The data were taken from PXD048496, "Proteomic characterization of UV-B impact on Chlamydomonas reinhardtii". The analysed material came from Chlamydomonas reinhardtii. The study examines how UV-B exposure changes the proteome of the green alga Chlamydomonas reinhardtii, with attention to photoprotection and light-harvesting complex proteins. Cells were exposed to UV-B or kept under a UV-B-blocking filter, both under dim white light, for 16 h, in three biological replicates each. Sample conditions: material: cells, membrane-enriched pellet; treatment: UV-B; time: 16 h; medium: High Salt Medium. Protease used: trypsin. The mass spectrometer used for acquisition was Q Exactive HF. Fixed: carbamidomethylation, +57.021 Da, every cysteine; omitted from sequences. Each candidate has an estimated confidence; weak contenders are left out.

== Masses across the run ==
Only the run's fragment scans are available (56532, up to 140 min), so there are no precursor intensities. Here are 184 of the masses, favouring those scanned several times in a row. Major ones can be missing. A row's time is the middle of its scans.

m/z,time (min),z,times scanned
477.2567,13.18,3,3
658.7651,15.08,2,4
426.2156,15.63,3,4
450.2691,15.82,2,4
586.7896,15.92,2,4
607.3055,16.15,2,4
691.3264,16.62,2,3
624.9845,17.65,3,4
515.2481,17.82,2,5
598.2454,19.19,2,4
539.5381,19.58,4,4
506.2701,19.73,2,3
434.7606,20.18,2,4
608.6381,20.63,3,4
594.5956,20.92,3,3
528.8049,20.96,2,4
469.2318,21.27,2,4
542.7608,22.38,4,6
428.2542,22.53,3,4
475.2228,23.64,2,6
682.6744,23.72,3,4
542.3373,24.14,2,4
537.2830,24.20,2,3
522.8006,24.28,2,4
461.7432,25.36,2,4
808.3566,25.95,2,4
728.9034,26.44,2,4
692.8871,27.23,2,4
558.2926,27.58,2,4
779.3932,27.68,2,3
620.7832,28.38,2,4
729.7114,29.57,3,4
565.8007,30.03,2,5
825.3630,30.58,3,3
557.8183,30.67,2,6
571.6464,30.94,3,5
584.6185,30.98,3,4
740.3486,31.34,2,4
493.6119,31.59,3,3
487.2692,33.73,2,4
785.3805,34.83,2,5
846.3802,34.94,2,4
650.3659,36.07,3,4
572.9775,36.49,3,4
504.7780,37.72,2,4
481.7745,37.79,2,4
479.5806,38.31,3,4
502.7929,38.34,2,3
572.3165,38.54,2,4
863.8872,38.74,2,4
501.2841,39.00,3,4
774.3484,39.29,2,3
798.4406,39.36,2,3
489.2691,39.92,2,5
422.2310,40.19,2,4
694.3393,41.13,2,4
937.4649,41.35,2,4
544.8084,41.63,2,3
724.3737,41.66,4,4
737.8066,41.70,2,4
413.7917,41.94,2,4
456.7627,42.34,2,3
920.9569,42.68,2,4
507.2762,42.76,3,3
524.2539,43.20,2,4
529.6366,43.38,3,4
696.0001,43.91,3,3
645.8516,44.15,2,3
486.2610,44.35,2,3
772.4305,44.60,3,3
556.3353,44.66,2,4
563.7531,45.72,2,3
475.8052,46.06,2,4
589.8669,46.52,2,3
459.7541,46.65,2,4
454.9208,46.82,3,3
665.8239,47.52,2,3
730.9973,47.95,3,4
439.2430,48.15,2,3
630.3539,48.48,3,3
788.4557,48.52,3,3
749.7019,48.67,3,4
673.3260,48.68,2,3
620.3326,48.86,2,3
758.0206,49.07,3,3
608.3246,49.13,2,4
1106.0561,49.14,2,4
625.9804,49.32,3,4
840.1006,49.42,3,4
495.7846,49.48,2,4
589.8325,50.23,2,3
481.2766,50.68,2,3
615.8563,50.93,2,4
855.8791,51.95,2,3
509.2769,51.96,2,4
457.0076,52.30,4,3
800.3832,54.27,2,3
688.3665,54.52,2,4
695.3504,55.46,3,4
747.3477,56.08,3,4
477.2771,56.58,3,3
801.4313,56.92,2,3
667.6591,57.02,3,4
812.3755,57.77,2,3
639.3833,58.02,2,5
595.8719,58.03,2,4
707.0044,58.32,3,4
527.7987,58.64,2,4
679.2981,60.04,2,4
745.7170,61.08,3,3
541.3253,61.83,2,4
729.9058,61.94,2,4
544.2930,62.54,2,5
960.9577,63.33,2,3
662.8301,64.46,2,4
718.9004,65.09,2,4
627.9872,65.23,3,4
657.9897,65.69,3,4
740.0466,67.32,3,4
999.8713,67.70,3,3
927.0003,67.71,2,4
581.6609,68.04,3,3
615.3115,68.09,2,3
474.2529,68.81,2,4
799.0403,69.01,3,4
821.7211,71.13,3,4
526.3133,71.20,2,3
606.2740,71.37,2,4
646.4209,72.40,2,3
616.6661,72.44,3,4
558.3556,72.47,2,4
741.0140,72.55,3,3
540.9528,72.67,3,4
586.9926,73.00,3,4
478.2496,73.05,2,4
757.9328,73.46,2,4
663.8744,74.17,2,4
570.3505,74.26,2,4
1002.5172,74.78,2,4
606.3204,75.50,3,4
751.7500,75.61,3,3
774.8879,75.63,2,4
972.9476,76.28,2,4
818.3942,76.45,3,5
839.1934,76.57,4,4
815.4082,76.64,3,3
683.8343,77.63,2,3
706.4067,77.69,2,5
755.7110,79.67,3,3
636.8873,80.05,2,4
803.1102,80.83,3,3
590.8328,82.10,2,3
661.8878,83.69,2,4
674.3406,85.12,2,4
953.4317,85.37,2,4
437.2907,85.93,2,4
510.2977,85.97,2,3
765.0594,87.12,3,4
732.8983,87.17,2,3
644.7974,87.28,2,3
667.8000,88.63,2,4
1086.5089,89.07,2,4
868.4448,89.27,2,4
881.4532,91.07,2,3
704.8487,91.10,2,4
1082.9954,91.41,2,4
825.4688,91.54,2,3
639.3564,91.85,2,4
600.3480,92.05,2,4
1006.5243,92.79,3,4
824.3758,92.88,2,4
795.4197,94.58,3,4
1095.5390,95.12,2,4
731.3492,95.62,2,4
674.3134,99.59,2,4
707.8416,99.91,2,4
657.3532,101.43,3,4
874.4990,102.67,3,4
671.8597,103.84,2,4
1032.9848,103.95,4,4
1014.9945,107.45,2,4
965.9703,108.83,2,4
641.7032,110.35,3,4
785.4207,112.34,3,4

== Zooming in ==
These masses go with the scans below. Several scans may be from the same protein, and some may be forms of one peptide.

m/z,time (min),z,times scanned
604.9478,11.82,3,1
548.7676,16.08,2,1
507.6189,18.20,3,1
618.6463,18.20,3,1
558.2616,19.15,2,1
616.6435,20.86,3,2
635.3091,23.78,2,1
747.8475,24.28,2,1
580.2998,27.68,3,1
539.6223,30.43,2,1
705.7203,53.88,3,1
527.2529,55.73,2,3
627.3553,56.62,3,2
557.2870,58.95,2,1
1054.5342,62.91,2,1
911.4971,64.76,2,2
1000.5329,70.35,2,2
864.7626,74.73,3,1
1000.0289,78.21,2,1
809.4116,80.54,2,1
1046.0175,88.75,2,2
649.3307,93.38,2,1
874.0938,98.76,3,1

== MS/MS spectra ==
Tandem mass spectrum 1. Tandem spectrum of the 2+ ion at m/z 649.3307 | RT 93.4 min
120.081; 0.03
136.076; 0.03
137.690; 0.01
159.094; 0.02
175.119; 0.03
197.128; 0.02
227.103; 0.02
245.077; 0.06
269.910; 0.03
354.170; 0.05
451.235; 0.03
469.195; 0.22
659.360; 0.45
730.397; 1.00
Ranking: {"[Gln->pyro-Glu]-QLEDVAGALGWR": 0.90}
From: NADP-dependent oxidoreductase domain-containing protein (CHLRE_06g294450v5, A0A2K3DQI7)
Peak labels:
120.081; 0.03 = ?
136.076; 0.03 = ?
137.690; 0.01 = ?
159.094; 0.02 = imm(W)
175.119; 0.03 = y1+
197.128; 0.02 = a2+
227.103; 0.02 = ?
245.077; 0.06 = internal ED
269.910; 0.03 = ?
354.170; 0.05 = b3+
451.235; 0.03 = ?
469.195; 0.22 = b4+
659.360; 0.45 = y6+
730.397; 1.00 = y7+

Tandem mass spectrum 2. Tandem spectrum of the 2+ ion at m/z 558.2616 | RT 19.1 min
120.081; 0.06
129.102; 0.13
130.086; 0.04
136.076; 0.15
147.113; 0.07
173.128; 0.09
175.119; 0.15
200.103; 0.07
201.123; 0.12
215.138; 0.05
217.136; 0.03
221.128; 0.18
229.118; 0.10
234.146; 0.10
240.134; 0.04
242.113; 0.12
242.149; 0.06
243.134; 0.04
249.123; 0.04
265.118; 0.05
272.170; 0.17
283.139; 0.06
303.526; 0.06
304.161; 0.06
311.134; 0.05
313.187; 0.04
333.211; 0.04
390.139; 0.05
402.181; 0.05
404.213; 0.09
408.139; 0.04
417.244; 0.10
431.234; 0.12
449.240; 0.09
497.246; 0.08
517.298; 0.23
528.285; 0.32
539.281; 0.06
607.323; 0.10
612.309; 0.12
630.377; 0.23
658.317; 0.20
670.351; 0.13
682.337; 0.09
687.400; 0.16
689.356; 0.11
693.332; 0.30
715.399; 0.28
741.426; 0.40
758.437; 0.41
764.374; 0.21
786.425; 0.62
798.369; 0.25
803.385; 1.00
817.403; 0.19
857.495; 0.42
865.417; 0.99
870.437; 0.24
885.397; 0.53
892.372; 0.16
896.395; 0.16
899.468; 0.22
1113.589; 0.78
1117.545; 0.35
Ranking: unidentified

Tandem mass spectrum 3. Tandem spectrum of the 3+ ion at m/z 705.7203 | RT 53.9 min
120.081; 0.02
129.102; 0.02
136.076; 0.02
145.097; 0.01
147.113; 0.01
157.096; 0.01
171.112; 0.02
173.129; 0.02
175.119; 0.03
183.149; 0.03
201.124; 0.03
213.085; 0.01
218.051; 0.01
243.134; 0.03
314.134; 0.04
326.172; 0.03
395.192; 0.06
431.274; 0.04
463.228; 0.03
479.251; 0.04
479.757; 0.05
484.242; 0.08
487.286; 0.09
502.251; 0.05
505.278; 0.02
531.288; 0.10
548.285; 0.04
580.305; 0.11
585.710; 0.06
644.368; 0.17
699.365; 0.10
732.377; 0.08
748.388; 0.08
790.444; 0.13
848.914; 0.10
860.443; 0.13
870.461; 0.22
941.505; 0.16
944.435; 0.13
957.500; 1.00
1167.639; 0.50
Ranking: {"ISPAPPGAGTVPIPTDLPTSAR": 0.90}
From: Uncharacterized protein (CHLRE_07g339050v5, A8ITH3)
Peak labels:
120.081; 0.02 = ?
129.102; 0.02 = ?
136.076; 0.02 = ?
145.097; 0.01 = ?
147.113; 0.01 = ?
157.096; 0.01 = ?
171.112; 0.02 = ?
173.129; 0.02 = a2+
175.119; 0.03 = y1+
183.149; 0.03 = ?
201.124; 0.03 = b2+
213.085; 0.01 = ?
218.051; 0.01 = ?
243.134; 0.03 = ?
314.134; 0.04 = internal PTD
326.172; 0.03 = internal DLP
395.192; 0.06 = ?
431.274; 0.04 = ?
463.228; 0.03 = ?
479.251; 0.04 = y9++
479.757; 0.05 = ?
484.242; 0.08 = ?
487.286; 0.09 = ?
502.251; 0.05 = ?
505.278; 0.02 = ?
531.288; 0.10 = y5+
548.285; 0.04 = ?
580.305; 0.11 = ?
585.710; 0.06 = ?
644.368; 0.17 = y6+
699.365; 0.10 = ?
732.377; 0.08 = ?
748.388; 0.08 = b9+
790.444; 0.13 = ?
848.914; 0.10 = ?
860.443; 0.13 = y8+
870.461; 0.22 = ?
941.505; 0.16 = ?
944.435; 0.13 = ?
957.500; 1.00 = y9+
1167.639; 0.50 = y11+

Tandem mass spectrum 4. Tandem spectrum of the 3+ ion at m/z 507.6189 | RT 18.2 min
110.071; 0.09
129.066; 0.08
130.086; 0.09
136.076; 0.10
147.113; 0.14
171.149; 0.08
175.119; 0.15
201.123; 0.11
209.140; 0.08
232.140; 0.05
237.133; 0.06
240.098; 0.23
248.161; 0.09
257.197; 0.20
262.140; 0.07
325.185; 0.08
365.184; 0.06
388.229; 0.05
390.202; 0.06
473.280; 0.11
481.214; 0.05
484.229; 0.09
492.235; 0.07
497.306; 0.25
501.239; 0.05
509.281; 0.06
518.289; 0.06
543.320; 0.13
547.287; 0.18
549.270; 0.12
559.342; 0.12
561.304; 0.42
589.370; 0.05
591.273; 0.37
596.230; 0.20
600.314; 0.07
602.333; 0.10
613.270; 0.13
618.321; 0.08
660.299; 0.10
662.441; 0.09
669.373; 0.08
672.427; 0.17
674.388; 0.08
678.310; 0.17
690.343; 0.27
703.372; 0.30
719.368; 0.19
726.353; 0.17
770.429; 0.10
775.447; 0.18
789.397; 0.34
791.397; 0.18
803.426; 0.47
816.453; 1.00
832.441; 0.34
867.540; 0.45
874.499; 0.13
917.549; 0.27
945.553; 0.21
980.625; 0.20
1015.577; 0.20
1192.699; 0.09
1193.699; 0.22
Ranking: {"EQAPDLPRPVVATK": 0.90}
From: NADP-dependent oxidoreductase domain-containing protein (CHLRE_06g294450v5, A0A2K3DQI7)
Peak labels:
110.071; 0.09 = ?
129.066; 0.08 = ?
130.086; 0.09 = y1-NH3+
136.076; 0.10 = ?
147.113; 0.14 = y1+
171.149; 0.08 = ?
175.119; 0.15 = ?
201.123; 0.11 = y4-NH3++
209.140; 0.08 = ?
232.140; 0.05 = ?
237.133; 0.06 = ?
240.098; 0.23 = b2-H2O+
248.161; 0.09 = y2+
257.197; 0.20 = ?
262.140; 0.07 = ?
325.185; 0.08 = ?
365.184; 0.06 = ?
388.229; 0.05 = ?
390.202; 0.06 = ?
473.280; 0.11 = ?
481.214; 0.05 = ?
484.229; 0.09 = ?
492.235; 0.07 = ?
497.306; 0.25 = ?
501.239; 0.05 = ?
509.281; 0.06 = ?
518.289; 0.06 = ?
543.320; 0.13 = ?
547.287; 0.18 = ?
549.270; 0.12 = ?
559.342; 0.12 = ?
561.304; 0.42 = ?
589.370; 0.05 = ?
591.273; 0.37 = ?
596.230; 0.20 = ?
600.314; 0.07 = ?
602.333; 0.10 = ?
613.270; 0.13 = ?
618.321; 0.08 = ?
660.299; 0.10 = ?
662.441; 0.09 = ?
669.373; 0.08 = ?
672.427; 0.17 = ?
674.388; 0.08 = ?
678.310; 0.17 = ?
690.343; 0.27 = ?
703.372; 0.30 = ?
719.368; 0.19 = ?
726.353; 0.17 = ?
770.429; 0.10 = ?
775.447; 0.18 = ?
789.397; 0.34 = ?
791.397; 0.18 = ?
803.426; 0.47 = ?
816.453; 1.00 = ?
832.441; 0.34 = ?
867.540; 0.45 = y8+
874.499; 0.13 = ?
917.549; 0.27 = ?
945.553; 0.21 = ?
980.625; 0.20 = y9+
1015.577; 0.20 = ?
1192.699; 0.09 = y11+
1193.699; 0.22 = ?

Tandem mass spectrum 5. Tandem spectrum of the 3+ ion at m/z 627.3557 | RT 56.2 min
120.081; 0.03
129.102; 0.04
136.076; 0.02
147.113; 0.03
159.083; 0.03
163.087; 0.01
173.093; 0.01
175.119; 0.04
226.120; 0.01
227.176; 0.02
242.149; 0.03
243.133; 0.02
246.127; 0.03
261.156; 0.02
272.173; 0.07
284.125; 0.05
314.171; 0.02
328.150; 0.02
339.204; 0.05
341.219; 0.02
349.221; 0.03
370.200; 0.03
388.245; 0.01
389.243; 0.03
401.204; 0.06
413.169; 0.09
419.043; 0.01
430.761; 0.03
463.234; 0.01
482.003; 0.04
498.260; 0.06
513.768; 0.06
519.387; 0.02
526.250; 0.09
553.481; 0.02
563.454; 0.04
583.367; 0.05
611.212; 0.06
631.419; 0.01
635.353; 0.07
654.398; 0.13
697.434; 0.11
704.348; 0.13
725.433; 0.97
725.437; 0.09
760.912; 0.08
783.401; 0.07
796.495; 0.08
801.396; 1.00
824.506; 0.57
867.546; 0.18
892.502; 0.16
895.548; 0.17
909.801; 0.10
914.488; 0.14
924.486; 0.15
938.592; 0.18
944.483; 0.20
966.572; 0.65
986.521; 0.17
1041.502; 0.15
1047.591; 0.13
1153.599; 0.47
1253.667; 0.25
Ranking: {"LRAELAAVAALPDAELEK": 0.99}
From: Alanine--tRNA ligase (CHLRE_02g143200v5, A0A2K3E3Y9)
Peak labels:
120.081; 0.03 = ?
129.102; 0.04 = y1-H2O+
136.076; 0.02 = ?
147.113; 0.03 = y1+
159.083; 0.03 = ?
163.087; 0.01 = ?
173.093; 0.01 = ?
175.119; 0.04 = ?
226.120; 0.01 = ?
227.176; 0.02 = ?
242.149; 0.03 = internal AAV
243.133; 0.02 = internal EL
246.127; 0.03 = ?
261.156; 0.02 = ?
272.173; 0.07 = ?
284.125; 0.05 = internal PDA
314.171; 0.02 = internal AEL
328.150; 0.02 = ?
339.204; 0.05 = ?
341.219; 0.02 = ?
349.221; 0.03 = ?
370.200; 0.03 = ?
388.245; 0.01 = ?
389.243; 0.03 = y3+
401.204; 0.06 = y7++
413.169; 0.09 = internal PDAE
419.043; 0.01 = ?
430.761; 0.03 = ?
463.234; 0.01 = ?
482.003; 0.04 = ?
498.260; 0.06 = ?
513.768; 0.06 = ?
519.387; 0.02 = ?
526.250; 0.09 = internal PDAEL
553.481; 0.02 = ?
563.454; 0.04 = ?
583.367; 0.05 = b5+
611.212; 0.06 = ?
631.419; 0.01 = ?
635.353; 0.07 = ?
654.398; 0.13 = b6+
697.434; 0.11 = a7+
704.348; 0.13 = y6+
725.433; 0.97 = b7+
725.437; 0.09 = ?
760.912; 0.08 = ?
783.401; 0.07 = y7-H2O+
796.495; 0.08 = ?
801.396; 1.00 = y7+
824.506; 0.57 = b8+
867.546; 0.18 = a9+
892.502; 0.16 = ?
895.548; 0.17 = b9+
909.801; 0.10 = ?
914.488; 0.14 = y8+
924.486; 0.15 = ?
938.592; 0.18 = ?
944.483; 0.20 = ?
966.572; 0.65 = b10+
986.521; 0.17 = ?
1041.502; 0.15 = ?
1047.591; 0.13 = ?
1153.599; 0.47 = ?
1253.667; 0.25 = ?

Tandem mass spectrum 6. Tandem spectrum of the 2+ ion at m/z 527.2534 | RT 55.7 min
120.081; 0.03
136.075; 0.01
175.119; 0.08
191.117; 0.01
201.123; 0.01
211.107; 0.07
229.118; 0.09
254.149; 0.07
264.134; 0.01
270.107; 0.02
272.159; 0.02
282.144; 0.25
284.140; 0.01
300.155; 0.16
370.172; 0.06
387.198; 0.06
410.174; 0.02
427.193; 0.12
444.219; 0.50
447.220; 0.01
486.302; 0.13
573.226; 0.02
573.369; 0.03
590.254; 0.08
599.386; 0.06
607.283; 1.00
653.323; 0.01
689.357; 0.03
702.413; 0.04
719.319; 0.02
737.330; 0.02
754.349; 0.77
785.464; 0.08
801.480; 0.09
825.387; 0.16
Ranking: {"[Formyl]-LSAFYGPDR": 0.90}
From: Chlorophyll a-b binding protein, chloroplastic (Lhcb3, Q9ZSJ4)
Peak labels:
120.081; 0.03 = imm(F)
136.075; 0.01 = imm(Y)
175.119; 0.08 = y1+
191.117; 0.01 = ?
201.123; 0.01 = a2+
211.107; 0.07 = b2-H2O+
229.118; 0.09 = b2+
254.149; 0.07 = ?
264.134; 0.01 = ?
270.107; 0.02 = internal GPD
272.159; 0.02 = a3+
282.144; 0.25 = b3-H2O+
284.140; 0.01 = ?
300.155; 0.16 = b3+
370.172; 0.06 = y3-NH3+
387.198; 0.06 = y3+
410.174; 0.02 = ?
427.193; 0.12 = y4-NH3+
444.219; 0.50 = y4+
447.220; 0.01 = b4+
486.302; 0.13 = ?
573.226; 0.02 = ?
573.369; 0.03 = ?
590.254; 0.08 = y5-NH3+
599.386; 0.06 = ?
607.283; 1.00 = y5+
653.323; 0.01 = ?
689.357; 0.03 = ?
702.413; 0.04 = ?
719.319; 0.02 = ?
737.330; 0.02 = y6-NH3+
754.349; 0.77 = y6+
785.464; 0.08 = ?
801.480; 0.09 = ?
825.387; 0.16 = y7+

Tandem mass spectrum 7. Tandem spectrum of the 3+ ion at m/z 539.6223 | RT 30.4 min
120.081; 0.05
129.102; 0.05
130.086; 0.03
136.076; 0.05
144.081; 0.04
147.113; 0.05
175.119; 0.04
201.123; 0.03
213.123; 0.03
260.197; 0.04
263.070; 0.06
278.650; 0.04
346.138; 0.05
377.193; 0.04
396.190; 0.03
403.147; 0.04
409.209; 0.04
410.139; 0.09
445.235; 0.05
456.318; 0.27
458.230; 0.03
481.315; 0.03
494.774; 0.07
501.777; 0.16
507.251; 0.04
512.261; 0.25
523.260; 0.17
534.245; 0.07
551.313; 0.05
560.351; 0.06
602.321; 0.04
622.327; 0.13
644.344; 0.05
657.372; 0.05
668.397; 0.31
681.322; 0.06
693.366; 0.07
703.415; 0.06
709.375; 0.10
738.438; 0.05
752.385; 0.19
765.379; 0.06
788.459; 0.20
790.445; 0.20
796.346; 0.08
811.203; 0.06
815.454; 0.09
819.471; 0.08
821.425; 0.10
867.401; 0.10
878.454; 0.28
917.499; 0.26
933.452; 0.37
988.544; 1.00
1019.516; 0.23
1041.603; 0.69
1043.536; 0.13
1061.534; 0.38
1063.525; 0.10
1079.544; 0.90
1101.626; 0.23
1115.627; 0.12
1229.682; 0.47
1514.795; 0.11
Ranking: {"LSEGEIAELDRVSAK": 0.99}
From: NADP-dependent oxidoreductase domain-containing protein (CHLRE_06g294450v5, A0A2K3DQI7)
Peak labels:
120.081; 0.05 = ?
129.102; 0.05 = y1-H2O+
130.086; 0.03 = y1-NH3+
136.076; 0.05 = ?
144.081; 0.04 = ?
147.113; 0.05 = y1+
175.119; 0.04 = ?
201.123; 0.03 = b2+
213.123; 0.03 = ?
260.197; 0.04 = ?
263.070; 0.06 = ?
278.650; 0.04 = ?
346.138; 0.05 = ?
377.193; 0.04 = ?
396.190; 0.03 = ?
403.147; 0.04 = internal SEGE
409.209; 0.04 = ?
410.139; 0.09 = ?
445.235; 0.05 = ?
456.318; 0.27 = ?
458.230; 0.03 = ?
481.315; 0.03 = ?
494.774; 0.07 = y9++
501.777; 0.16 = ?
507.251; 0.04 = ?
512.261; 0.25 = ?
523.260; 0.17 = ?
534.245; 0.07 = ?
551.313; 0.05 = y10++
560.351; 0.06 = y5+
602.321; 0.04 = ?
622.327; 0.13 = ?
644.344; 0.05 = y12++
657.372; 0.05 = y6-H2O+
668.397; 0.31 = ?
681.322; 0.06 = ?
693.366; 0.07 = ?
703.415; 0.06 = ?
709.375; 0.10 = ?
738.438; 0.05 = ?
752.385; 0.19 = y14++
765.379; 0.06 = ?
788.459; 0.20 = y7+
790.445; 0.20 = ?
796.346; 0.08 = ?
811.203; 0.06 = ?
815.454; 0.09 = ?
819.471; 0.08 = ?
821.425; 0.10 = ?
867.401; 0.10 = ?
878.454; 0.28 = ?
917.499; 0.26 = y8+
933.452; 0.37 = ?
988.544; 1.00 = y9+
1019.516; 0.23 = ?
1041.603; 0.69 = ?
1043.536; 0.13 = ?
1061.534; 0.38 = ?
1063.525; 0.10 = ?
1079.544; 0.90 = ?
1101.626; 0.23 = y10+
1115.627; 0.12 = ?
1229.682; 0.47 = ?
1514.795; 0.11 = ?

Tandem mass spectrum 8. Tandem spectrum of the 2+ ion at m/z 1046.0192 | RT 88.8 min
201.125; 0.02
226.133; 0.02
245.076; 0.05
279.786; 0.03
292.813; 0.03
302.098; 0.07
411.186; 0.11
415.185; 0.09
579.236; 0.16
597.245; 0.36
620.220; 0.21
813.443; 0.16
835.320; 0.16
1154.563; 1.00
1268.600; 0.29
Ranking: {"[Gln->pyro-Glu]-QALDEGLLNPEDYDFIKK": 0.90}
From: Uncharacterized protein (CHLRE_07g339050v5, A8ITH3)
Peak labels:
201.125; 0.02 = ?
226.133; 0.02 = ?
245.076; 0.05 = internal DE
279.786; 0.03 = ?
292.813; 0.03 = ?
302.098; 0.07 = internal DEG
411.186; 0.11 = b4+
415.185; 0.09 = ?
579.236; 0.16 = b6-H2O+
597.245; 0.36 = b6+
620.220; 0.21 = ?
813.443; 0.16 = y6+
835.320; 0.16 = ?
1154.563; 1.00 = y9+
1268.600; 0.29 = y10+

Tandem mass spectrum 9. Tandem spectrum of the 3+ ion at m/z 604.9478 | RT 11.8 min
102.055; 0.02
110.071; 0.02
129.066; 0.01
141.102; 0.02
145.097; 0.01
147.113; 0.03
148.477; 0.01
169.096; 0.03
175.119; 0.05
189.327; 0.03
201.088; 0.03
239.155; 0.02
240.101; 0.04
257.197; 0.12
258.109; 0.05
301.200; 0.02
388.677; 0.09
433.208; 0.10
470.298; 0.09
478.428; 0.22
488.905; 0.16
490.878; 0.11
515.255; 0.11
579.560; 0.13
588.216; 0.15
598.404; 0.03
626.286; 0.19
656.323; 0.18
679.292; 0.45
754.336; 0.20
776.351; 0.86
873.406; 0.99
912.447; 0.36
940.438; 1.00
Ranking: {"ELERDPAEPPSTSGGDR": 0.90}
From: Amine oxidase domain-containing protein (CHLRE_09g407200v5, A0A2K3DFE7)
Peak labels:
102.055; 0.02 = a1+
110.071; 0.02 = ?
129.066; 0.01 = ?
141.102; 0.02 = internal PA-CO
145.097; 0.01 = ?
147.113; 0.03 = ?
148.477; 0.01 = ?
169.096; 0.03 = internal PA
175.119; 0.05 = y1+
189.327; 0.03 = ?
201.088; 0.03 = internal AE
239.155; 0.02 = ?
240.101; 0.04 = ?
257.197; 0.12 = ?
258.109; 0.05 = ?
301.200; 0.02 = ?
388.677; 0.09 = y8++
433.208; 0.10 = ?
470.298; 0.09 = ?
478.428; 0.22 = ?
488.905; 0.16 = ?
490.878; 0.11 = ?
515.255; 0.11 = ?
579.560; 0.13 = ?
588.216; 0.15 = ?
598.404; 0.03 = ?
626.286; 0.19 = b5-NH3+
656.323; 0.18 = ?
679.292; 0.45 = y7+
754.336; 0.20 = ?
776.351; 0.86 = y8+
873.406; 0.99 = y9+
912.447; 0.36 = ?
940.438; 1.00 = b8+

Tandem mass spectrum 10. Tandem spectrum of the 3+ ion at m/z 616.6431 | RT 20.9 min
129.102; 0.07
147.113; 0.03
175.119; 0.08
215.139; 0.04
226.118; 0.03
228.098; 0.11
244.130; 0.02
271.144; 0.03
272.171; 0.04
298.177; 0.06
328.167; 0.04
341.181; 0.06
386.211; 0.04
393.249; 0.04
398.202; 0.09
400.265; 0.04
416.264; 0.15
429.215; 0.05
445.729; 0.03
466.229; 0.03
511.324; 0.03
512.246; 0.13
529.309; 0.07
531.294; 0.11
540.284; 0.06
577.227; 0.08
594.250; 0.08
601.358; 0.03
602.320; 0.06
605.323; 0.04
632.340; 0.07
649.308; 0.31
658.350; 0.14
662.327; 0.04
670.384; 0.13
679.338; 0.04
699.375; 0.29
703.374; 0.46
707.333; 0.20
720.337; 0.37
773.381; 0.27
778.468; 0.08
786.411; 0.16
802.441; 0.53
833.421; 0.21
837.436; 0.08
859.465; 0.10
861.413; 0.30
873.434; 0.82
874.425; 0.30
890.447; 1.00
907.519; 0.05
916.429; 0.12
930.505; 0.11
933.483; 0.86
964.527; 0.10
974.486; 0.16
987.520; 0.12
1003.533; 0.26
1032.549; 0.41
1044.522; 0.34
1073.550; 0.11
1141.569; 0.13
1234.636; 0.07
Ranking: {"KGEQELPGLTDEEKPR + a sodium ion in place of a proton (+21.982 Da) (site open)": 0.90}
From: 40S ribosomal protein S6 (CHLRE_09g400650v5, A8J1G8)
Peak labels:
129.102; 0.07 = ?
147.113; 0.03 = ?
175.119; 0.08 = y1+
215.139; 0.04 = ?
226.118; 0.03 = ?
228.098; 0.11 = ?
244.130; 0.02 = ?
271.144; 0.03 = ?
272.171; 0.04 = y2+
298.177; 0.06 = ?
328.167; 0.04 = ?
341.181; 0.06 = ?
386.211; 0.04 = ?
393.249; 0.04 = ?
398.202; 0.09 = ?
400.265; 0.04 = y3+
416.264; 0.15 = ?
429.215; 0.05 = ?
445.729; 0.03 = ?
466.229; 0.03 = ?
511.324; 0.03 = ?
512.246; 0.13 = ?
529.309; 0.07 = y4+
531.294; 0.11 = ?
540.284; 0.06 = ?
577.227; 0.08 = b5-NH3+
594.250; 0.08 = b5+
601.358; 0.03 = ?
602.320; 0.06 = ?
605.323; 0.04 = ?
632.340; 0.07 = ?
649.308; 0.31 = ?
658.350; 0.14 = y5+
662.327; 0.04 = ?
670.384; 0.13 = ?
679.338; 0.04 = a6+
699.375; 0.29 = ?
703.374; 0.46 = ?
707.333; 0.20 = b6+
720.337; 0.37 = ?
773.381; 0.27 = y6+
778.468; 0.08 = ?
786.411; 0.16 = ?
802.441; 0.53 = ?
833.421; 0.21 = ?
837.436; 0.08 = ?
859.465; 0.10 = ?
861.413; 0.30 = b8+
873.434; 0.82 = ?
874.425; 0.30 = y7+
890.447; 1.00 = ?
907.519; 0.05 = ?
916.429; 0.12 = ?
930.505; 0.11 = ?
933.483; 0.86 = ?
964.527; 0.10 = ?
974.486; 0.16 = b9+
987.520; 0.12 = y8+
1003.533; 0.26 = ?
1032.549; 0.41 = ?
1044.522; 0.34 = y9+
1073.550; 0.11 = ?
1141.569; 0.13 = y10+
1234.636; 0.07 = ?

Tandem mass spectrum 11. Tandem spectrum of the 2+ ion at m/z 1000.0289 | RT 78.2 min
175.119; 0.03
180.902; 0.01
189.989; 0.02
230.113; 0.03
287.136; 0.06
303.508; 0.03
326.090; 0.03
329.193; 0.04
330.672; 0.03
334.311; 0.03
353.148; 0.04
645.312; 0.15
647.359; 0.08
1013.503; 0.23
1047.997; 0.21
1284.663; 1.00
Ranking: {"TQGITTLGTIYSSSLFPGR": 0.90}
From: Protoporphyrinogen oxidase (Ppx1, Q9T0P9)
Peak labels:
175.119; 0.03 = y1+
180.902; 0.01 = ?
189.989; 0.02 = ?
230.113; 0.03 = b2+
287.136; 0.06 = b3+
303.508; 0.03 = ?
326.090; 0.03 = ?
329.193; 0.04 = y3+
330.672; 0.03 = ?
334.311; 0.03 = ?
353.148; 0.04 = ?
645.312; 0.15 = ?
647.359; 0.08 = ?
1013.503; 0.23 = y9+
1047.997; 0.21 = ?
1284.663; 1.00 = y12+

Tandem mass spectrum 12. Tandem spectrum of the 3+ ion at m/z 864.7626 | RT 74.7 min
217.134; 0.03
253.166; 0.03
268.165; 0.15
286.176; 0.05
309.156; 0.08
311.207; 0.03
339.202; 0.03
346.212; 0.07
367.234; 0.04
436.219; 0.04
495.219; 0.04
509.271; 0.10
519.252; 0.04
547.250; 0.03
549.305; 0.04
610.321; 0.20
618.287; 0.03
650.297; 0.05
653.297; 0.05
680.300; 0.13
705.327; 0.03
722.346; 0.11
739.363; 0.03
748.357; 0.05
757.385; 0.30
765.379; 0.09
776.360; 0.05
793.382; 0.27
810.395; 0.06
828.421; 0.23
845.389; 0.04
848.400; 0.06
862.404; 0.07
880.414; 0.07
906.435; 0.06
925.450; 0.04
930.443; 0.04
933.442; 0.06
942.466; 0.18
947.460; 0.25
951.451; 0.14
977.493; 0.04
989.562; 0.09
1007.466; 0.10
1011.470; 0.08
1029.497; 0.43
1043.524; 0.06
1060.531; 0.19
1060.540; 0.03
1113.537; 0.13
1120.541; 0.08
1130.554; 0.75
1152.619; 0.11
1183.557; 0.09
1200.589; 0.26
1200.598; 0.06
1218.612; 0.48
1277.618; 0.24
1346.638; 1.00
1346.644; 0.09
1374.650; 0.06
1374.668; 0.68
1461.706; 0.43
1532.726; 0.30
Ranking: {"GPLANLDEHLASPFTSNAFTYAQK": 0.99}
From: Chlorophyll a-b binding protein, chloroplastic (Lhcb3, Q9ZSJ4)
Peak labels:
217.134; 0.03 = ?
253.166; 0.03 = ?
268.165; 0.15 = b3+
286.176; 0.05 = ?
309.156; 0.08 = ?
311.207; 0.03 = a4+
339.202; 0.03 = b4+
346.212; 0.07 = y3+
367.234; 0.04 = ?
436.219; 0.04 = b5-NH3+
495.219; 0.04 = internal LDEH
509.271; 0.10 = y4+
519.252; 0.04 = ?
547.250; 0.03 = internal PFTSN
549.305; 0.04 = b6-NH3+
610.321; 0.20 = y5+
618.287; 0.03 = internal PFTSNA
650.297; 0.05 = ?
653.297; 0.05 = ?
680.300; 0.13 = ?
705.327; 0.03 = ?
722.346; 0.11 = y13-H2O++
739.363; 0.03 = ?
748.357; 0.05 = ?
757.385; 0.30 = y6+
765.379; 0.09 = ?
776.360; 0.05 = ?
793.382; 0.27 = b8-NH3+
810.395; 0.06 = b8+
828.421; 0.23 = y7+
845.389; 0.04 = ?
848.400; 0.06 = ?
862.404; 0.07 = ?
880.414; 0.07 = ?
906.435; 0.06 = ?
925.450; 0.04 = y8-NH3+
930.443; 0.04 = b9-NH3+
933.442; 0.06 = ?
942.466; 0.18 = y8+
947.460; 0.25 = b9+
951.451; 0.14 = ?
977.493; 0.04 = ?
989.562; 0.09 = ?
1007.466; 0.10 = ?
1011.470; 0.08 = ?
1029.497; 0.43 = y9+
1043.524; 0.06 = b10-NH3+
1060.531; 0.19 = ?
1060.540; 0.03 = b10+
1113.537; 0.13 = y10-NH3+
1120.541; 0.08 = ?
1130.554; 0.75 = y10+
1152.619; 0.11 = ?
1183.557; 0.09 = ?
1200.589; 0.26 = ?
1200.598; 0.06 = b12-H2O+
1218.612; 0.48 = b12+
1277.618; 0.24 = y11+
1346.638; 1.00 = ?
1346.644; 0.09 = ?
1374.650; 0.06 = ?
1374.668; 0.68 = y12+
1461.706; 0.43 = y13+
1532.726; 0.30 = y14+

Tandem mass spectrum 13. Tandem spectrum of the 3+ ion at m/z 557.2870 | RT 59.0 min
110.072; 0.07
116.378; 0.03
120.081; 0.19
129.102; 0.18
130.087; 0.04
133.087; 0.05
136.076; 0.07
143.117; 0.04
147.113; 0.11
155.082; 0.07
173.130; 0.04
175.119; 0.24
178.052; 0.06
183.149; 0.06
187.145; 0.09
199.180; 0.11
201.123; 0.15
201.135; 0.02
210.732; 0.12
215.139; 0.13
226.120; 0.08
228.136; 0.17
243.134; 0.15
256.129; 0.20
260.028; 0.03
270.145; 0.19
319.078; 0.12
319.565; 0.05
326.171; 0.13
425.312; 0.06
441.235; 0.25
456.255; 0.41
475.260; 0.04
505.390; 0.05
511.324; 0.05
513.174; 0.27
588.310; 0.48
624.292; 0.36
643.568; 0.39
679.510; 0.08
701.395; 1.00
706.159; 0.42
Ranking: unidentified

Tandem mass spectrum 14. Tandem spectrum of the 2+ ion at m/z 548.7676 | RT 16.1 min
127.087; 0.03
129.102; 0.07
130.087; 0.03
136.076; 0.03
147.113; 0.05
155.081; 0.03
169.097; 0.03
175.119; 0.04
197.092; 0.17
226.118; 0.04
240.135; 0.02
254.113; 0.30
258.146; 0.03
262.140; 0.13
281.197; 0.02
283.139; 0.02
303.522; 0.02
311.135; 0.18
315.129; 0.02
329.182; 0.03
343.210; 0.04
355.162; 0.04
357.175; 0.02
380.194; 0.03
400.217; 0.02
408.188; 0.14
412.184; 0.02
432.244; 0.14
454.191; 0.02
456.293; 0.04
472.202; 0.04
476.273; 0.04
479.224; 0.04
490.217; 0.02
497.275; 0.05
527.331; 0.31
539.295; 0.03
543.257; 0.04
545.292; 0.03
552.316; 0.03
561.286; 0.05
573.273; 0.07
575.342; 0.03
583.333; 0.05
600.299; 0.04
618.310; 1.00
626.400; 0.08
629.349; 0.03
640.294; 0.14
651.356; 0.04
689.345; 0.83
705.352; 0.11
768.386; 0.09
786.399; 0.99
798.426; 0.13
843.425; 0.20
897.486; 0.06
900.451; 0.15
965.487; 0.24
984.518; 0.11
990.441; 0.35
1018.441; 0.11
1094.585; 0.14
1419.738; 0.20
Ranking: {"VN[Ammonia-loss]GGPAGEGLDK": 0.75, "something unlisted": 0.25}
From: Chlorophyll a-b binding protein, chloroplastic (Lhcb3, Q9ZSJ4), if the peptide is right
Peak labels:
127.087; 0.03 = internal GP-CO
129.102; 0.07 = y1-H2O+
130.087; 0.03 = y1-NH3+
136.076; 0.03 = ?
147.113; 0.05 = y1+
155.081; 0.03 = internal GP
169.097; 0.03 = a2+
175.119; 0.04 = ?
197.092; 0.17 = b2+
226.118; 0.04 = a3+
240.135; 0.02 = ?
254.113; 0.30 = b3+
258.146; 0.03 = ?
262.140; 0.13 = y2+
281.197; 0.02 = ?
283.139; 0.02 = a4+
303.522; 0.02 = ?
311.135; 0.18 = b4+
315.129; 0.02 = internal AGEG
329.182; 0.03 = ?
343.210; 0.04 = ?
355.162; 0.04 = internal PAGE
357.175; 0.02 = internal GEGL
380.194; 0.03 = a5+
400.217; 0.02 = ?
408.188; 0.14 = b5+
412.184; 0.02 = internal PAGEG
432.244; 0.14 = y4+
454.191; 0.02 = ?
456.293; 0.04 = ?
472.202; 0.04 = ?
476.273; 0.04 = ?
479.224; 0.04 = b6+
490.217; 0.02 = ?
497.275; 0.05 = ?
527.331; 0.31 = ?
539.295; 0.03 = ?
543.257; 0.04 = ?
545.292; 0.03 = ?
552.316; 0.03 = ?
561.286; 0.05 = y5+
573.273; 0.07 = ?
575.342; 0.03 = ?
583.333; 0.05 = ?
600.299; 0.04 = y6-H2O+
618.310; 1.00 = y6+
626.400; 0.08 = ?
629.349; 0.03 = ?
640.294; 0.14 = ?
651.356; 0.04 = ?
689.345; 0.83 = y7+
705.352; 0.11 = ?
768.386; 0.09 = y8-H2O+
786.399; 0.99 = y8+
798.426; 0.13 = ?
843.425; 0.20 = y9+
897.486; 0.06 = ?
900.451; 0.15 = ?
965.487; 0.24 = ?
984.518; 0.11 = ?
990.441; 0.35 = ?
1018.441; 0.11 = ?
1094.585; 0.14 = ?
1419.738; 0.20 = ?

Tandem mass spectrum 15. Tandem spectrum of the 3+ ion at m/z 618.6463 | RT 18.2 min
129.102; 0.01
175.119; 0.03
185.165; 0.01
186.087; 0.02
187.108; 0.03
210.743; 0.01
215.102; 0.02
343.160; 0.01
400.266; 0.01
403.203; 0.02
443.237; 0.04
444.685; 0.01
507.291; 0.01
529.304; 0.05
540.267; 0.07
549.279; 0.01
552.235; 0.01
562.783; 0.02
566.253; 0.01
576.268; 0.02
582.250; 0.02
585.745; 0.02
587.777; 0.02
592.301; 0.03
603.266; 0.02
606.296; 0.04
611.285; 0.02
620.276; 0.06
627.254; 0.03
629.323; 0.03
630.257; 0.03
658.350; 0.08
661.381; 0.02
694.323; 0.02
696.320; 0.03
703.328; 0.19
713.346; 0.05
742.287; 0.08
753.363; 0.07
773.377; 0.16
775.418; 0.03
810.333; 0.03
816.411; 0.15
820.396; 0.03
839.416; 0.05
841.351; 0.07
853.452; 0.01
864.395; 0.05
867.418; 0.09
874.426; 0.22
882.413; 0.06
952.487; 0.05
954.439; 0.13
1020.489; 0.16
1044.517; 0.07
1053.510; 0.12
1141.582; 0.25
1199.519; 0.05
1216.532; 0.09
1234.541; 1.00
Compared with scan 10, this peptide measures about 6.01 Da heavier. The peaks in common include that scan's y1+, y3+, y4+, y5+, y6+, y7+ and y10+. Shifted by that mass: scan 10's b6+ to 713.346, b8+ to 867.418.
Ranking: {"[Formyl]-KGEQELPGLTDEEKPR": 0.75, "something unlisted": 0.25}
From: 40S ribosomal protein S6 (CHLRE_09g400650v5, A8J1G8), if the peptide is right
Peak labels:
129.102; 0.01 = a1+
175.119; 0.03 = y1+
185.165; 0.01 = ?
186.087; 0.02 = ?
187.108; 0.03 = ?
210.743; 0.01 = ?
215.102; 0.02 = ?
343.160; 0.01 = b3+
400.266; 0.01 = y3+
403.203; 0.02 = ?
443.237; 0.04 = ?
444.685; 0.01 = ?
507.291; 0.01 = ?
529.304; 0.05 = y4+
540.267; 0.07 = ?
549.279; 0.01 = ?
552.235; 0.01 = ?
562.783; 0.02 = y10-NH3++
566.253; 0.01 = ?
576.268; 0.02 = ?
582.250; 0.02 = b5-H2O+
585.745; 0.02 = ?
587.777; 0.02 = ?
592.301; 0.03 = ?
603.266; 0.02 = ?
606.296; 0.04 = ?
611.285; 0.02 = ?
620.276; 0.06 = ?
627.254; 0.03 = ?
629.323; 0.03 = ?
630.257; 0.03 = ?
658.350; 0.08 = y5+
661.381; 0.02 = ?
694.323; 0.02 = ?
696.320; 0.03 = b6-NH3+
703.328; 0.19 = ?
713.346; 0.05 = b6+
742.287; 0.08 = ?
753.363; 0.07 = ?
773.377; 0.16 = y6+
775.418; 0.03 = ?
810.333; 0.03 = ?
816.411; 0.15 = ?
820.396; 0.03 = ?
839.416; 0.05 = ?
841.351; 0.07 = ?
853.452; 0.01 = ?
864.395; 0.05 = ?
867.418; 0.09 = b8+
874.426; 0.22 = y7+
882.413; 0.06 = ?
952.487; 0.05 = ?
954.439; 0.13 = ?
1020.489; 0.16 = ?
1044.517; 0.07 = ?
1053.510; 0.12 = ?
1141.582; 0.25 = y10+
1199.519; 0.05 = ?
1216.532; 0.09 = ?
1234.541; 1.00 = ?

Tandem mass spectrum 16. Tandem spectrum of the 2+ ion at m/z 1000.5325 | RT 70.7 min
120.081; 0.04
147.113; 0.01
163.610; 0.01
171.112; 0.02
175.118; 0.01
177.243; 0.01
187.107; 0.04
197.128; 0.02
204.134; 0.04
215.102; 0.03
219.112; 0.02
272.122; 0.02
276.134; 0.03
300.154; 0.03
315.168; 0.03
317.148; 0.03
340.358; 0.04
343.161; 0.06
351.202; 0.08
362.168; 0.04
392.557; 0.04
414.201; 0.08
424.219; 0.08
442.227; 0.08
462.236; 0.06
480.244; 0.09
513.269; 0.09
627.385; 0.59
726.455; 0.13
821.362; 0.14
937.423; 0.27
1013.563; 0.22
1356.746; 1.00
Ranking: {"EAVAAAMPVFGTEVPLAQAK": 0.90}
From: Alanine--tRNA ligase (CHLRE_02g143200v5, A0A2K3E3Y9)
Peak labels:
120.081; 0.04 = imm(F)
147.113; 0.01 = y1+
163.610; 0.01 = ?
171.112; 0.02 = internal AV
175.118; 0.01 = ?
177.243; 0.01 = ?
187.107; 0.04 = ?
197.128; 0.02 = internal PV
204.134; 0.04 = ?
215.102; 0.03 = ?
219.112; 0.02 = ?
272.122; 0.02 = ?
276.134; 0.03 = ?
300.154; 0.03 = b3+
315.168; 0.03 = ?
317.148; 0.03 = ?
340.358; 0.04 = ?
343.161; 0.06 = ?
351.202; 0.08 = ?
362.168; 0.04 = ?
392.557; 0.04 = ?
414.201; 0.08 = ?
424.219; 0.08 = b5-H2O+
442.227; 0.08 = b5+
462.236; 0.06 = ?
480.244; 0.09 = ?
513.269; 0.09 = b6+
627.385; 0.59 = y6+
726.455; 0.13 = y7+
821.362; 0.14 = ?
937.423; 0.27 = ?
1013.563; 0.22 = y10+
1356.746; 1.00 = y13+

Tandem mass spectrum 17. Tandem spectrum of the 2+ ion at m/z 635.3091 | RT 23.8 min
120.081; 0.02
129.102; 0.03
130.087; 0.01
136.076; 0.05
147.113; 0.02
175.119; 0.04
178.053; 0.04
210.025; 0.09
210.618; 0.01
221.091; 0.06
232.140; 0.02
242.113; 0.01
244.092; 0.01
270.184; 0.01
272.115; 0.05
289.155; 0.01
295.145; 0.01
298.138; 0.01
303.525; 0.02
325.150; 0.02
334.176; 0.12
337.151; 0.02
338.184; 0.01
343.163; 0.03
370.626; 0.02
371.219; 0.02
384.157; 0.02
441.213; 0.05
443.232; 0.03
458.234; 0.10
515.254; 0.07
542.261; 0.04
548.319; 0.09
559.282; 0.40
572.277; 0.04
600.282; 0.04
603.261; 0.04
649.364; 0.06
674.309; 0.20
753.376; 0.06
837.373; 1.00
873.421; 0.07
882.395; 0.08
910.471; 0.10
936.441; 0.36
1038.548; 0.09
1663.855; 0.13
Ranking: {"YGLVYDTPEGR": 0.99}
From: Protoporphyrinogen oxidase (Ppx1, Q9T0P9)
Peak labels:
120.081; 0.02 = ?
129.102; 0.03 = ?
130.087; 0.01 = ?
136.076; 0.05 = imm(Y)
147.113; 0.02 = ?
175.119; 0.04 = y1+
178.053; 0.04 = ?
210.025; 0.09 = ?
210.618; 0.01 = ?
221.091; 0.06 = b2+
232.140; 0.02 = y2+
242.113; 0.01 = ?
244.092; 0.01 = ?
270.184; 0.01 = internal GLV
272.115; 0.05 = ?
289.155; 0.01 = ?
295.145; 0.01 = ?
298.138; 0.01 = ?
303.525; 0.02 = ?
325.150; 0.02 = ?
334.176; 0.12 = b3+
337.151; 0.02 = ?
338.184; 0.01 = ?
343.163; 0.03 = ?
370.626; 0.02 = ?
371.219; 0.02 = ?
384.157; 0.02 = ?
441.213; 0.05 = y4-NH3+
443.232; 0.03 = ?
458.234; 0.10 = y4+
515.254; 0.07 = ?
542.261; 0.04 = y5-NH3+
548.319; 0.09 = ?
559.282; 0.40 = y5+
572.277; 0.04 = ?
600.282; 0.04 = ?
603.261; 0.04 = ?
649.364; 0.06 = ?
674.309; 0.20 = y6+
753.376; 0.06 = ?
837.373; 1.00 = y7+
873.421; 0.07 = ?
882.395; 0.08 = ?
910.471; 0.10 = ?
936.441; 0.36 = y8+
1038.548; 0.09 = ?
1663.855; 0.13 = ?
Likely interfering peptide: SGPSVRPGFEGGQTPLYR, charge 3, m/z 635.66; its peaks: 242.113: b3+ | 338.184: y2+ | 548.319: y4+ | 649.364: y5+ | 1663.855: y15+

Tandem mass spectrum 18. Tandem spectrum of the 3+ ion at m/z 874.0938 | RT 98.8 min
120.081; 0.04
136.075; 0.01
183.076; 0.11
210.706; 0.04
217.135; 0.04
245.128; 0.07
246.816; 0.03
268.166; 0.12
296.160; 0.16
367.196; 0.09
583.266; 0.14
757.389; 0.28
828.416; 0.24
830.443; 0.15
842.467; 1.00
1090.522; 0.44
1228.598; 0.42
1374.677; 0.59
Ranking: {"[Formyl]-GPLANLDEHLASPFTSNAFTYAQK": 0.40, "something unlisted": 0.60}
From: Chlorophyll a-b binding protein, chloroplastic (Lhcb3, Q9ZSJ4), if the peptide is right
Peak labels:
120.081; 0.04 = imm(F)
136.075; 0.01 = imm(Y)
183.076; 0.11 = b2+
210.706; 0.04 = ?
217.135; 0.04 = internal PF-CO
245.128; 0.07 = internal PF
246.816; 0.03 = ?
268.166; 0.12 = a3+
296.160; 0.16 = b3+
367.196; 0.09 = b4+
583.266; 0.14 = ?
757.389; 0.28 = y6+
828.416; 0.24 = y7+
830.443; 0.15 = ?
842.467; 1.00 = ?
1090.522; 0.44 = ?
1228.598; 0.42 = b12-H2O+
1374.677; 0.59 = y12+

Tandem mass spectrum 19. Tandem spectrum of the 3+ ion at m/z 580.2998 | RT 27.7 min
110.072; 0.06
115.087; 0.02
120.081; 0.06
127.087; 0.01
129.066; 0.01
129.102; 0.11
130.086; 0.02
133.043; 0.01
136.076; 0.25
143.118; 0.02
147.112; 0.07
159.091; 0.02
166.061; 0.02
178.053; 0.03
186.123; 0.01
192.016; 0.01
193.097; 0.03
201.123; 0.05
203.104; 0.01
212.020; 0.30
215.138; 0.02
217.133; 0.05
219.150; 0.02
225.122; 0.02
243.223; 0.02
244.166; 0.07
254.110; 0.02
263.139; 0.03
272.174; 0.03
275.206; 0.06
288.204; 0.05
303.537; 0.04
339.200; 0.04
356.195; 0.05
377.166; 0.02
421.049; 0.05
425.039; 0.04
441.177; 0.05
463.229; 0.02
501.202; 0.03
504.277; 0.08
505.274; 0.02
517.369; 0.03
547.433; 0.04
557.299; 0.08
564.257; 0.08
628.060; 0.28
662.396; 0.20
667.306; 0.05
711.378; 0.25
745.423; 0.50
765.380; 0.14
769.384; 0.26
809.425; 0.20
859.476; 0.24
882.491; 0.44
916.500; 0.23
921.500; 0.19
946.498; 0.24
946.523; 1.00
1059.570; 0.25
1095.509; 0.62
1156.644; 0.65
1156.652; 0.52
Ranking: {"YGSTSSPLSLENDIKK": 0.55, "something unlisted": 0.45}
From: Glutathione peroxidase (CHLRE_03g197750v5, A8IWW7), if the peptide is right
Peak labels:
110.072; 0.06 = ?
115.087; 0.02 = ?
120.081; 0.06 = ?
127.087; 0.01 = ?
129.066; 0.01 = ?
129.102; 0.11 = y1-H2O+
130.086; 0.02 = y1-NH3+
133.043; 0.01 = ?
136.076; 0.25 = imm(Y)
143.118; 0.02 = ?
147.112; 0.07 = y1+
159.091; 0.02 = ?
166.061; 0.02 = ?
178.053; 0.03 = ?
186.123; 0.01 = ?
192.016; 0.01 = ?
193.097; 0.03 = a2+
201.123; 0.05 = ?
203.104; 0.01 = ?
212.020; 0.30 = ?
215.138; 0.02 = ?
217.133; 0.05 = ?
219.150; 0.02 = ?
225.122; 0.02 = ?
243.223; 0.02 = ?
244.166; 0.07 = ?
254.110; 0.02 = ?
263.139; 0.03 = ?
272.174; 0.03 = ?
275.206; 0.06 = y2+
288.204; 0.05 = ?
303.537; 0.04 = ?
339.200; 0.04 = ?
356.195; 0.05 = ?
377.166; 0.02 = ?
421.049; 0.05 = ?
425.039; 0.04 = ?
441.177; 0.05 = ?
463.229; 0.02 = ?
501.202; 0.03 = ?
504.277; 0.08 = ?
505.274; 0.02 = ?
517.369; 0.03 = ?
547.433; 0.04 = ?
557.299; 0.08 = ?
564.257; 0.08 = ?
628.060; 0.28 = ?
662.396; 0.20 = ?
667.306; 0.05 = ?
711.378; 0.25 = ?
745.423; 0.50 = ?
765.380; 0.14 = ?
769.384; 0.26 = ?
809.425; 0.20 = ?
859.476; 0.24 = y7+
882.491; 0.44 = ?
916.500; 0.23 = ?
921.500; 0.19 = ?
946.498; 0.24 = ?
946.523; 1.00 = y8+
1059.570; 0.25 = ?
1095.509; 0.62 = ?
1156.644; 0.65 = ?
1156.652; 0.52 = y10+

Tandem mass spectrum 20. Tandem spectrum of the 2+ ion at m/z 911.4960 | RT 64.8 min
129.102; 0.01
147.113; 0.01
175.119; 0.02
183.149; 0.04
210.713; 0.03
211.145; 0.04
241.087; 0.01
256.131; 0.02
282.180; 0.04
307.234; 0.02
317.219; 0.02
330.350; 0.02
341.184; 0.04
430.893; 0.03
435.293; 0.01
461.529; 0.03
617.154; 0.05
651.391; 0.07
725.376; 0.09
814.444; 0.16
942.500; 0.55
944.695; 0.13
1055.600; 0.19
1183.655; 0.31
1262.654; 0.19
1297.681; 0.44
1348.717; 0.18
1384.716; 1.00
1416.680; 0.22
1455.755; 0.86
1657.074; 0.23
Ranking: {"GVPLASNQIQYSLLYR": 0.99}
From: NADP-dependent oxidoreductase domain-containing protein (CHLRE_06g294450v5, A0A2K3DQI7)
Peak labels:
129.102; 0.01 = a2+
147.113; 0.01 = ?
175.119; 0.02 = y1+
183.149; 0.04 = internal PL-CO
210.713; 0.03 = ?
211.145; 0.04 = internal PL
241.087; 0.01 = ?
256.131; 0.02 = ?
282.180; 0.04 = internal PLA
307.234; 0.02 = ?
317.219; 0.02 = ?
330.350; 0.02 = ?
341.184; 0.04 = ?
430.893; 0.03 = ?
435.293; 0.01 = ?
461.529; 0.03 = ?
617.154; 0.05 = ?
651.391; 0.07 = y5+
725.376; 0.09 = ?
814.444; 0.16 = y6+
942.500; 0.55 = y7+
944.695; 0.13 = ?
1055.600; 0.19 = y8+
1183.655; 0.31 = y9+
1262.654; 0.19 = ?
1297.681; 0.44 = y10+
1348.717; 0.18 = ?
1384.716; 1.00 = y11+
1416.680; 0.22 = ?
1455.755; 0.86 = y12+
1657.074; 0.23 = ?

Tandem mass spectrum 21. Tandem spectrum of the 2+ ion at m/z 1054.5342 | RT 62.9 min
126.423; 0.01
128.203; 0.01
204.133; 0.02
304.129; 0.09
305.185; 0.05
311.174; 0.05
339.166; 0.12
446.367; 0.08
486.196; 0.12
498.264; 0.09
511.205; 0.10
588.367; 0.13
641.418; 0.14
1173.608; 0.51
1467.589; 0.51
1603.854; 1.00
Ranking: {"EAGVM[Oxidation]PVAYSPLCQGLLTGK selected as M+1": 0.90}
From: NADP-dependent oxidoreductase domain-containing protein (CHLRE_06g294450v5, A0A2K3DQI7)
Peak labels:
126.423; 0.01 = ?
128.203; 0.01 = ?
204.133; 0.02 = y2+
304.129; 0.09 = internal GVM[Oxidation]
305.185; 0.05 = y3+
311.174; 0.05 = ?
339.166; 0.12 = b4-H2O+
446.367; 0.08 = ?
486.196; 0.12 = b5-H2O+
498.264; 0.09 = ?
511.205; 0.10 = ?
588.367; 0.13 = y6+
641.418; 0.14 = ?
1173.608; 0.51 = y11+
1467.589; 0.51 = ?
1603.854; 1.00 = y15+

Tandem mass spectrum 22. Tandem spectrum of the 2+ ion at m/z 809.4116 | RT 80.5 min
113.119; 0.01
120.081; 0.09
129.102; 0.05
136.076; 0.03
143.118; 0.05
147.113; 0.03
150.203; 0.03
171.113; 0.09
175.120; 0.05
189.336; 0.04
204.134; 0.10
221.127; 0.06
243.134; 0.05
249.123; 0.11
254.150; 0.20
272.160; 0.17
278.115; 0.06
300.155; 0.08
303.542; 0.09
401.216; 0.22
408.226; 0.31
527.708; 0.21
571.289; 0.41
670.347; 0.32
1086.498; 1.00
Ranking: {"GLTFIDTAEVYGFGK": 0.99}
From: NADP-dependent oxidoreductase domain-containing protein (CHLRE_06g294450v5, A0A2K3DQI7)
Peak labels:
113.119; 0.01 = ?
120.081; 0.09 = imm(F)
129.102; 0.05 = y1-H2O+
136.076; 0.03 = imm(Y)
143.118; 0.05 = a2+
147.113; 0.03 = y1+
150.203; 0.03 = ?
171.113; 0.09 = b2+
175.120; 0.05 = ?
189.336; 0.04 = ?
204.134; 0.10 = y2+
221.127; 0.06 = internal TF-CO
243.134; 0.05 = ?
249.123; 0.11 = internal TF
254.150; 0.20 = b3-H2O+
272.160; 0.17 = b3+
278.115; 0.06 = ?
300.155; 0.08 = internal AEV
303.542; 0.09 = ?
401.216; 0.22 = b4-H2O+
408.226; 0.31 = y4+
527.708; 0.21 = ?
571.289; 0.41 = y5+
670.347; 0.32 = y6+
1086.498; 1.00 = y10+

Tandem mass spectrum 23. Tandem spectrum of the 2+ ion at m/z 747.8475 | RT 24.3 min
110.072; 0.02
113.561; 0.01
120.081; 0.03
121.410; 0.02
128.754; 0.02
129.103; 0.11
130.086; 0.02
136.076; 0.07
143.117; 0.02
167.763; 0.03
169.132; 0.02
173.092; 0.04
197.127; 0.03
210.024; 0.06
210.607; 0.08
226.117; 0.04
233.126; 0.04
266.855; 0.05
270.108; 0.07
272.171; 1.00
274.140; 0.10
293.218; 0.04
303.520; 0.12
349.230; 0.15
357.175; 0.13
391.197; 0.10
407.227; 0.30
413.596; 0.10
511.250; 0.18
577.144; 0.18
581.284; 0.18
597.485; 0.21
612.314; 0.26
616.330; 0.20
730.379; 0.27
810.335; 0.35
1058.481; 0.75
Ranking: {"TATYPDFSPGADPR": 0.90}
From: EGF-like domain-containing protein (CHLRE_15g635950v5, A0A2K3CWF9)
Peak labels:
110.072; 0.02 = ?
113.561; 0.01 = ?
120.081; 0.03 = imm(F)
121.410; 0.02 = ?
128.754; 0.02 = ?
129.103; 0.11 = ?
130.086; 0.02 = ?
136.076; 0.07 = imm(Y)
143.117; 0.02 = ?
167.763; 0.03 = ?
169.132; 0.02 = ?
173.092; 0.04 = b2+
197.127; 0.03 = ?
210.024; 0.06 = ?
210.607; 0.08 = ?
226.117; 0.04 = internal PGA
233.126; 0.04 = ?
266.855; 0.05 = ?
270.108; 0.07 = ?
272.171; 1.00 = y2+
274.140; 0.10 = b3+
293.218; 0.04 = ?
303.520; 0.12 = ?
349.230; 0.15 = ?
357.175; 0.13 = ?
391.197; 0.10 = ?
407.227; 0.30 = ?
413.596; 0.10 = ?
511.250; 0.18 = ?
577.144; 0.18 = ?
581.284; 0.18 = ?
597.485; 0.21 = ?
612.314; 0.26 = y6+
616.330; 0.20 = ?
730.379; 0.27 = ?
810.335; 0.35 = ?
1058.481; 0.75 = y10+

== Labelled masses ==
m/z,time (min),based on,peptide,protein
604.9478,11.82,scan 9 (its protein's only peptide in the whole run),ELERDPAEPPSTSGGDR,Amine oxidase domain-containing protein (A0A2K3DFE7) (rests on one peptide)
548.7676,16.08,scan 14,VN[Ammonia-loss]GGPAGEGLDK (uncertain),"Lhcb3, if the peptide is right"
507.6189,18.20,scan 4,EQAPDLPRPVVATK,NADP-dependent oxidoreductase domain-containing protein (A0A2K3DQI7)
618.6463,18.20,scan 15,[Formyl]-KGEQELPGLTDEEKPR (uncertain),"40S ribosomal protein S6 (A8J1G8), if the peptide is right"
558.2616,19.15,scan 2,no label,-
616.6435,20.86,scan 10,"KGEQELPGLTDEEKPR and a sodium ion in place of a proton (+21.982 Da), position not fixed by the fragments",40S ribosomal protein S6 (A8J1G8)
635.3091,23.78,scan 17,YGLVYDTPEGR,Ppx1
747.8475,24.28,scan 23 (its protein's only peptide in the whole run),TATYPDFSPGADPR,EGF-like domain-containing protein (A0A2K3CWF9) (rests on one peptide)
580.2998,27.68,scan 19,YGSTSSPLSLENDIKK (uncertain),"Glutathione peroxidase (A8IWW7), if the peptide is right"
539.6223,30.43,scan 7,LSEGEIAELDRVSAK,NADP-dependent oxidoreductase domain-containing protein (A0A2K3DQI7)
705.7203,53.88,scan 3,ISPAPPGAGTVPIPTDLPTSAR,Uncharacterized protein (A8ITH3)
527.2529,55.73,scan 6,[Formyl]-LSAFYGPDR,Lhcb3
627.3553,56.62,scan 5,LRAELAAVAALPDAELEK,Alanine--tRNA ligase (A0A2K3E3Y9)
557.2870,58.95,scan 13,no label,-
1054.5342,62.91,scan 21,EAGVM[Oxidation]PVAYSPLCQGLLTGK selected as M+1,NADP-dependent oxidoreductase domain-containing protein (A0A2K3DQI7)
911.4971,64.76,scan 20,GVPLASNQIQYSLLYR,NADP-dependent oxidoreductase domain-containing protein (A0A2K3DQI7)
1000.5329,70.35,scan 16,EAVAAAMPVFGTEVPLAQAK,Alanine--tRNA ligase (A0A2K3E3Y9)
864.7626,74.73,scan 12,GPLANLDEHLASPFTSNAFTYAQK,Lhcb3
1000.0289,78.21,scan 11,TQGITTLGTIYSSSLFPGR,Ppx1
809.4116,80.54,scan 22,GLTFIDTAEVYGFGK,NADP-dependent oxidoreductase domain-containing protein (A0A2K3DQI7)
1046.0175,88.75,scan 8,[Gln->pyro-Glu]-QALDEGLLNPEDYDFIKK,Uncharacterized protein (A8ITH3)
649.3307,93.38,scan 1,[Gln->pyro-Glu]-QLEDVAGALGWR,NADP-dependent oxidoreductase domain-containing protein (A0A2K3DQI7)
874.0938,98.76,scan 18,[Formyl]-GPLANLDEHLASPFTSNAFTYAQK (only a guess),"Lhcb3, if the peptide is right"

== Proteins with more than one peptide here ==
- Scans 1, 4, 7, 20, 21 and 22: 6 peptides of NADP-dependent oxidoreductase domain-containing protein (CHLRE_06g294450v5, A0A2K3DQI7). These scans cover residues 98-112, 123-136, 222-237, 250-269 and 335-361 of its 373 residues.
- Scans 3 and 8: 2 peptides of Uncharacterized protein (CHLRE_07g339050v5, A8ITH3). These scans cover residues 12-29 and 136-157 of its 312 residues.
- Scans 5 and 16: 2 peptides of Alanine--tRNA ligase (CHLRE_02g143200v5, A0A2K3E3Y9). These scans cover residues 864-883 and 976-993 of its 1164 residues.
- Scans 6 and 12: 2 peptides of Chlorophyll a-b binding protein, chloroplastic (Lhcb3, Q9ZSJ4). These scans cover residues 49-57 and 241-264 of its 268 residues. Scans 14 and 18 may belong here too.
- Scans 11 and 17: 2 peptides of Protoporphyrinogen oxidase (Ppx1, Q9T0P9). These scans cover residues 339-349 and 422-440 of its 563 residues.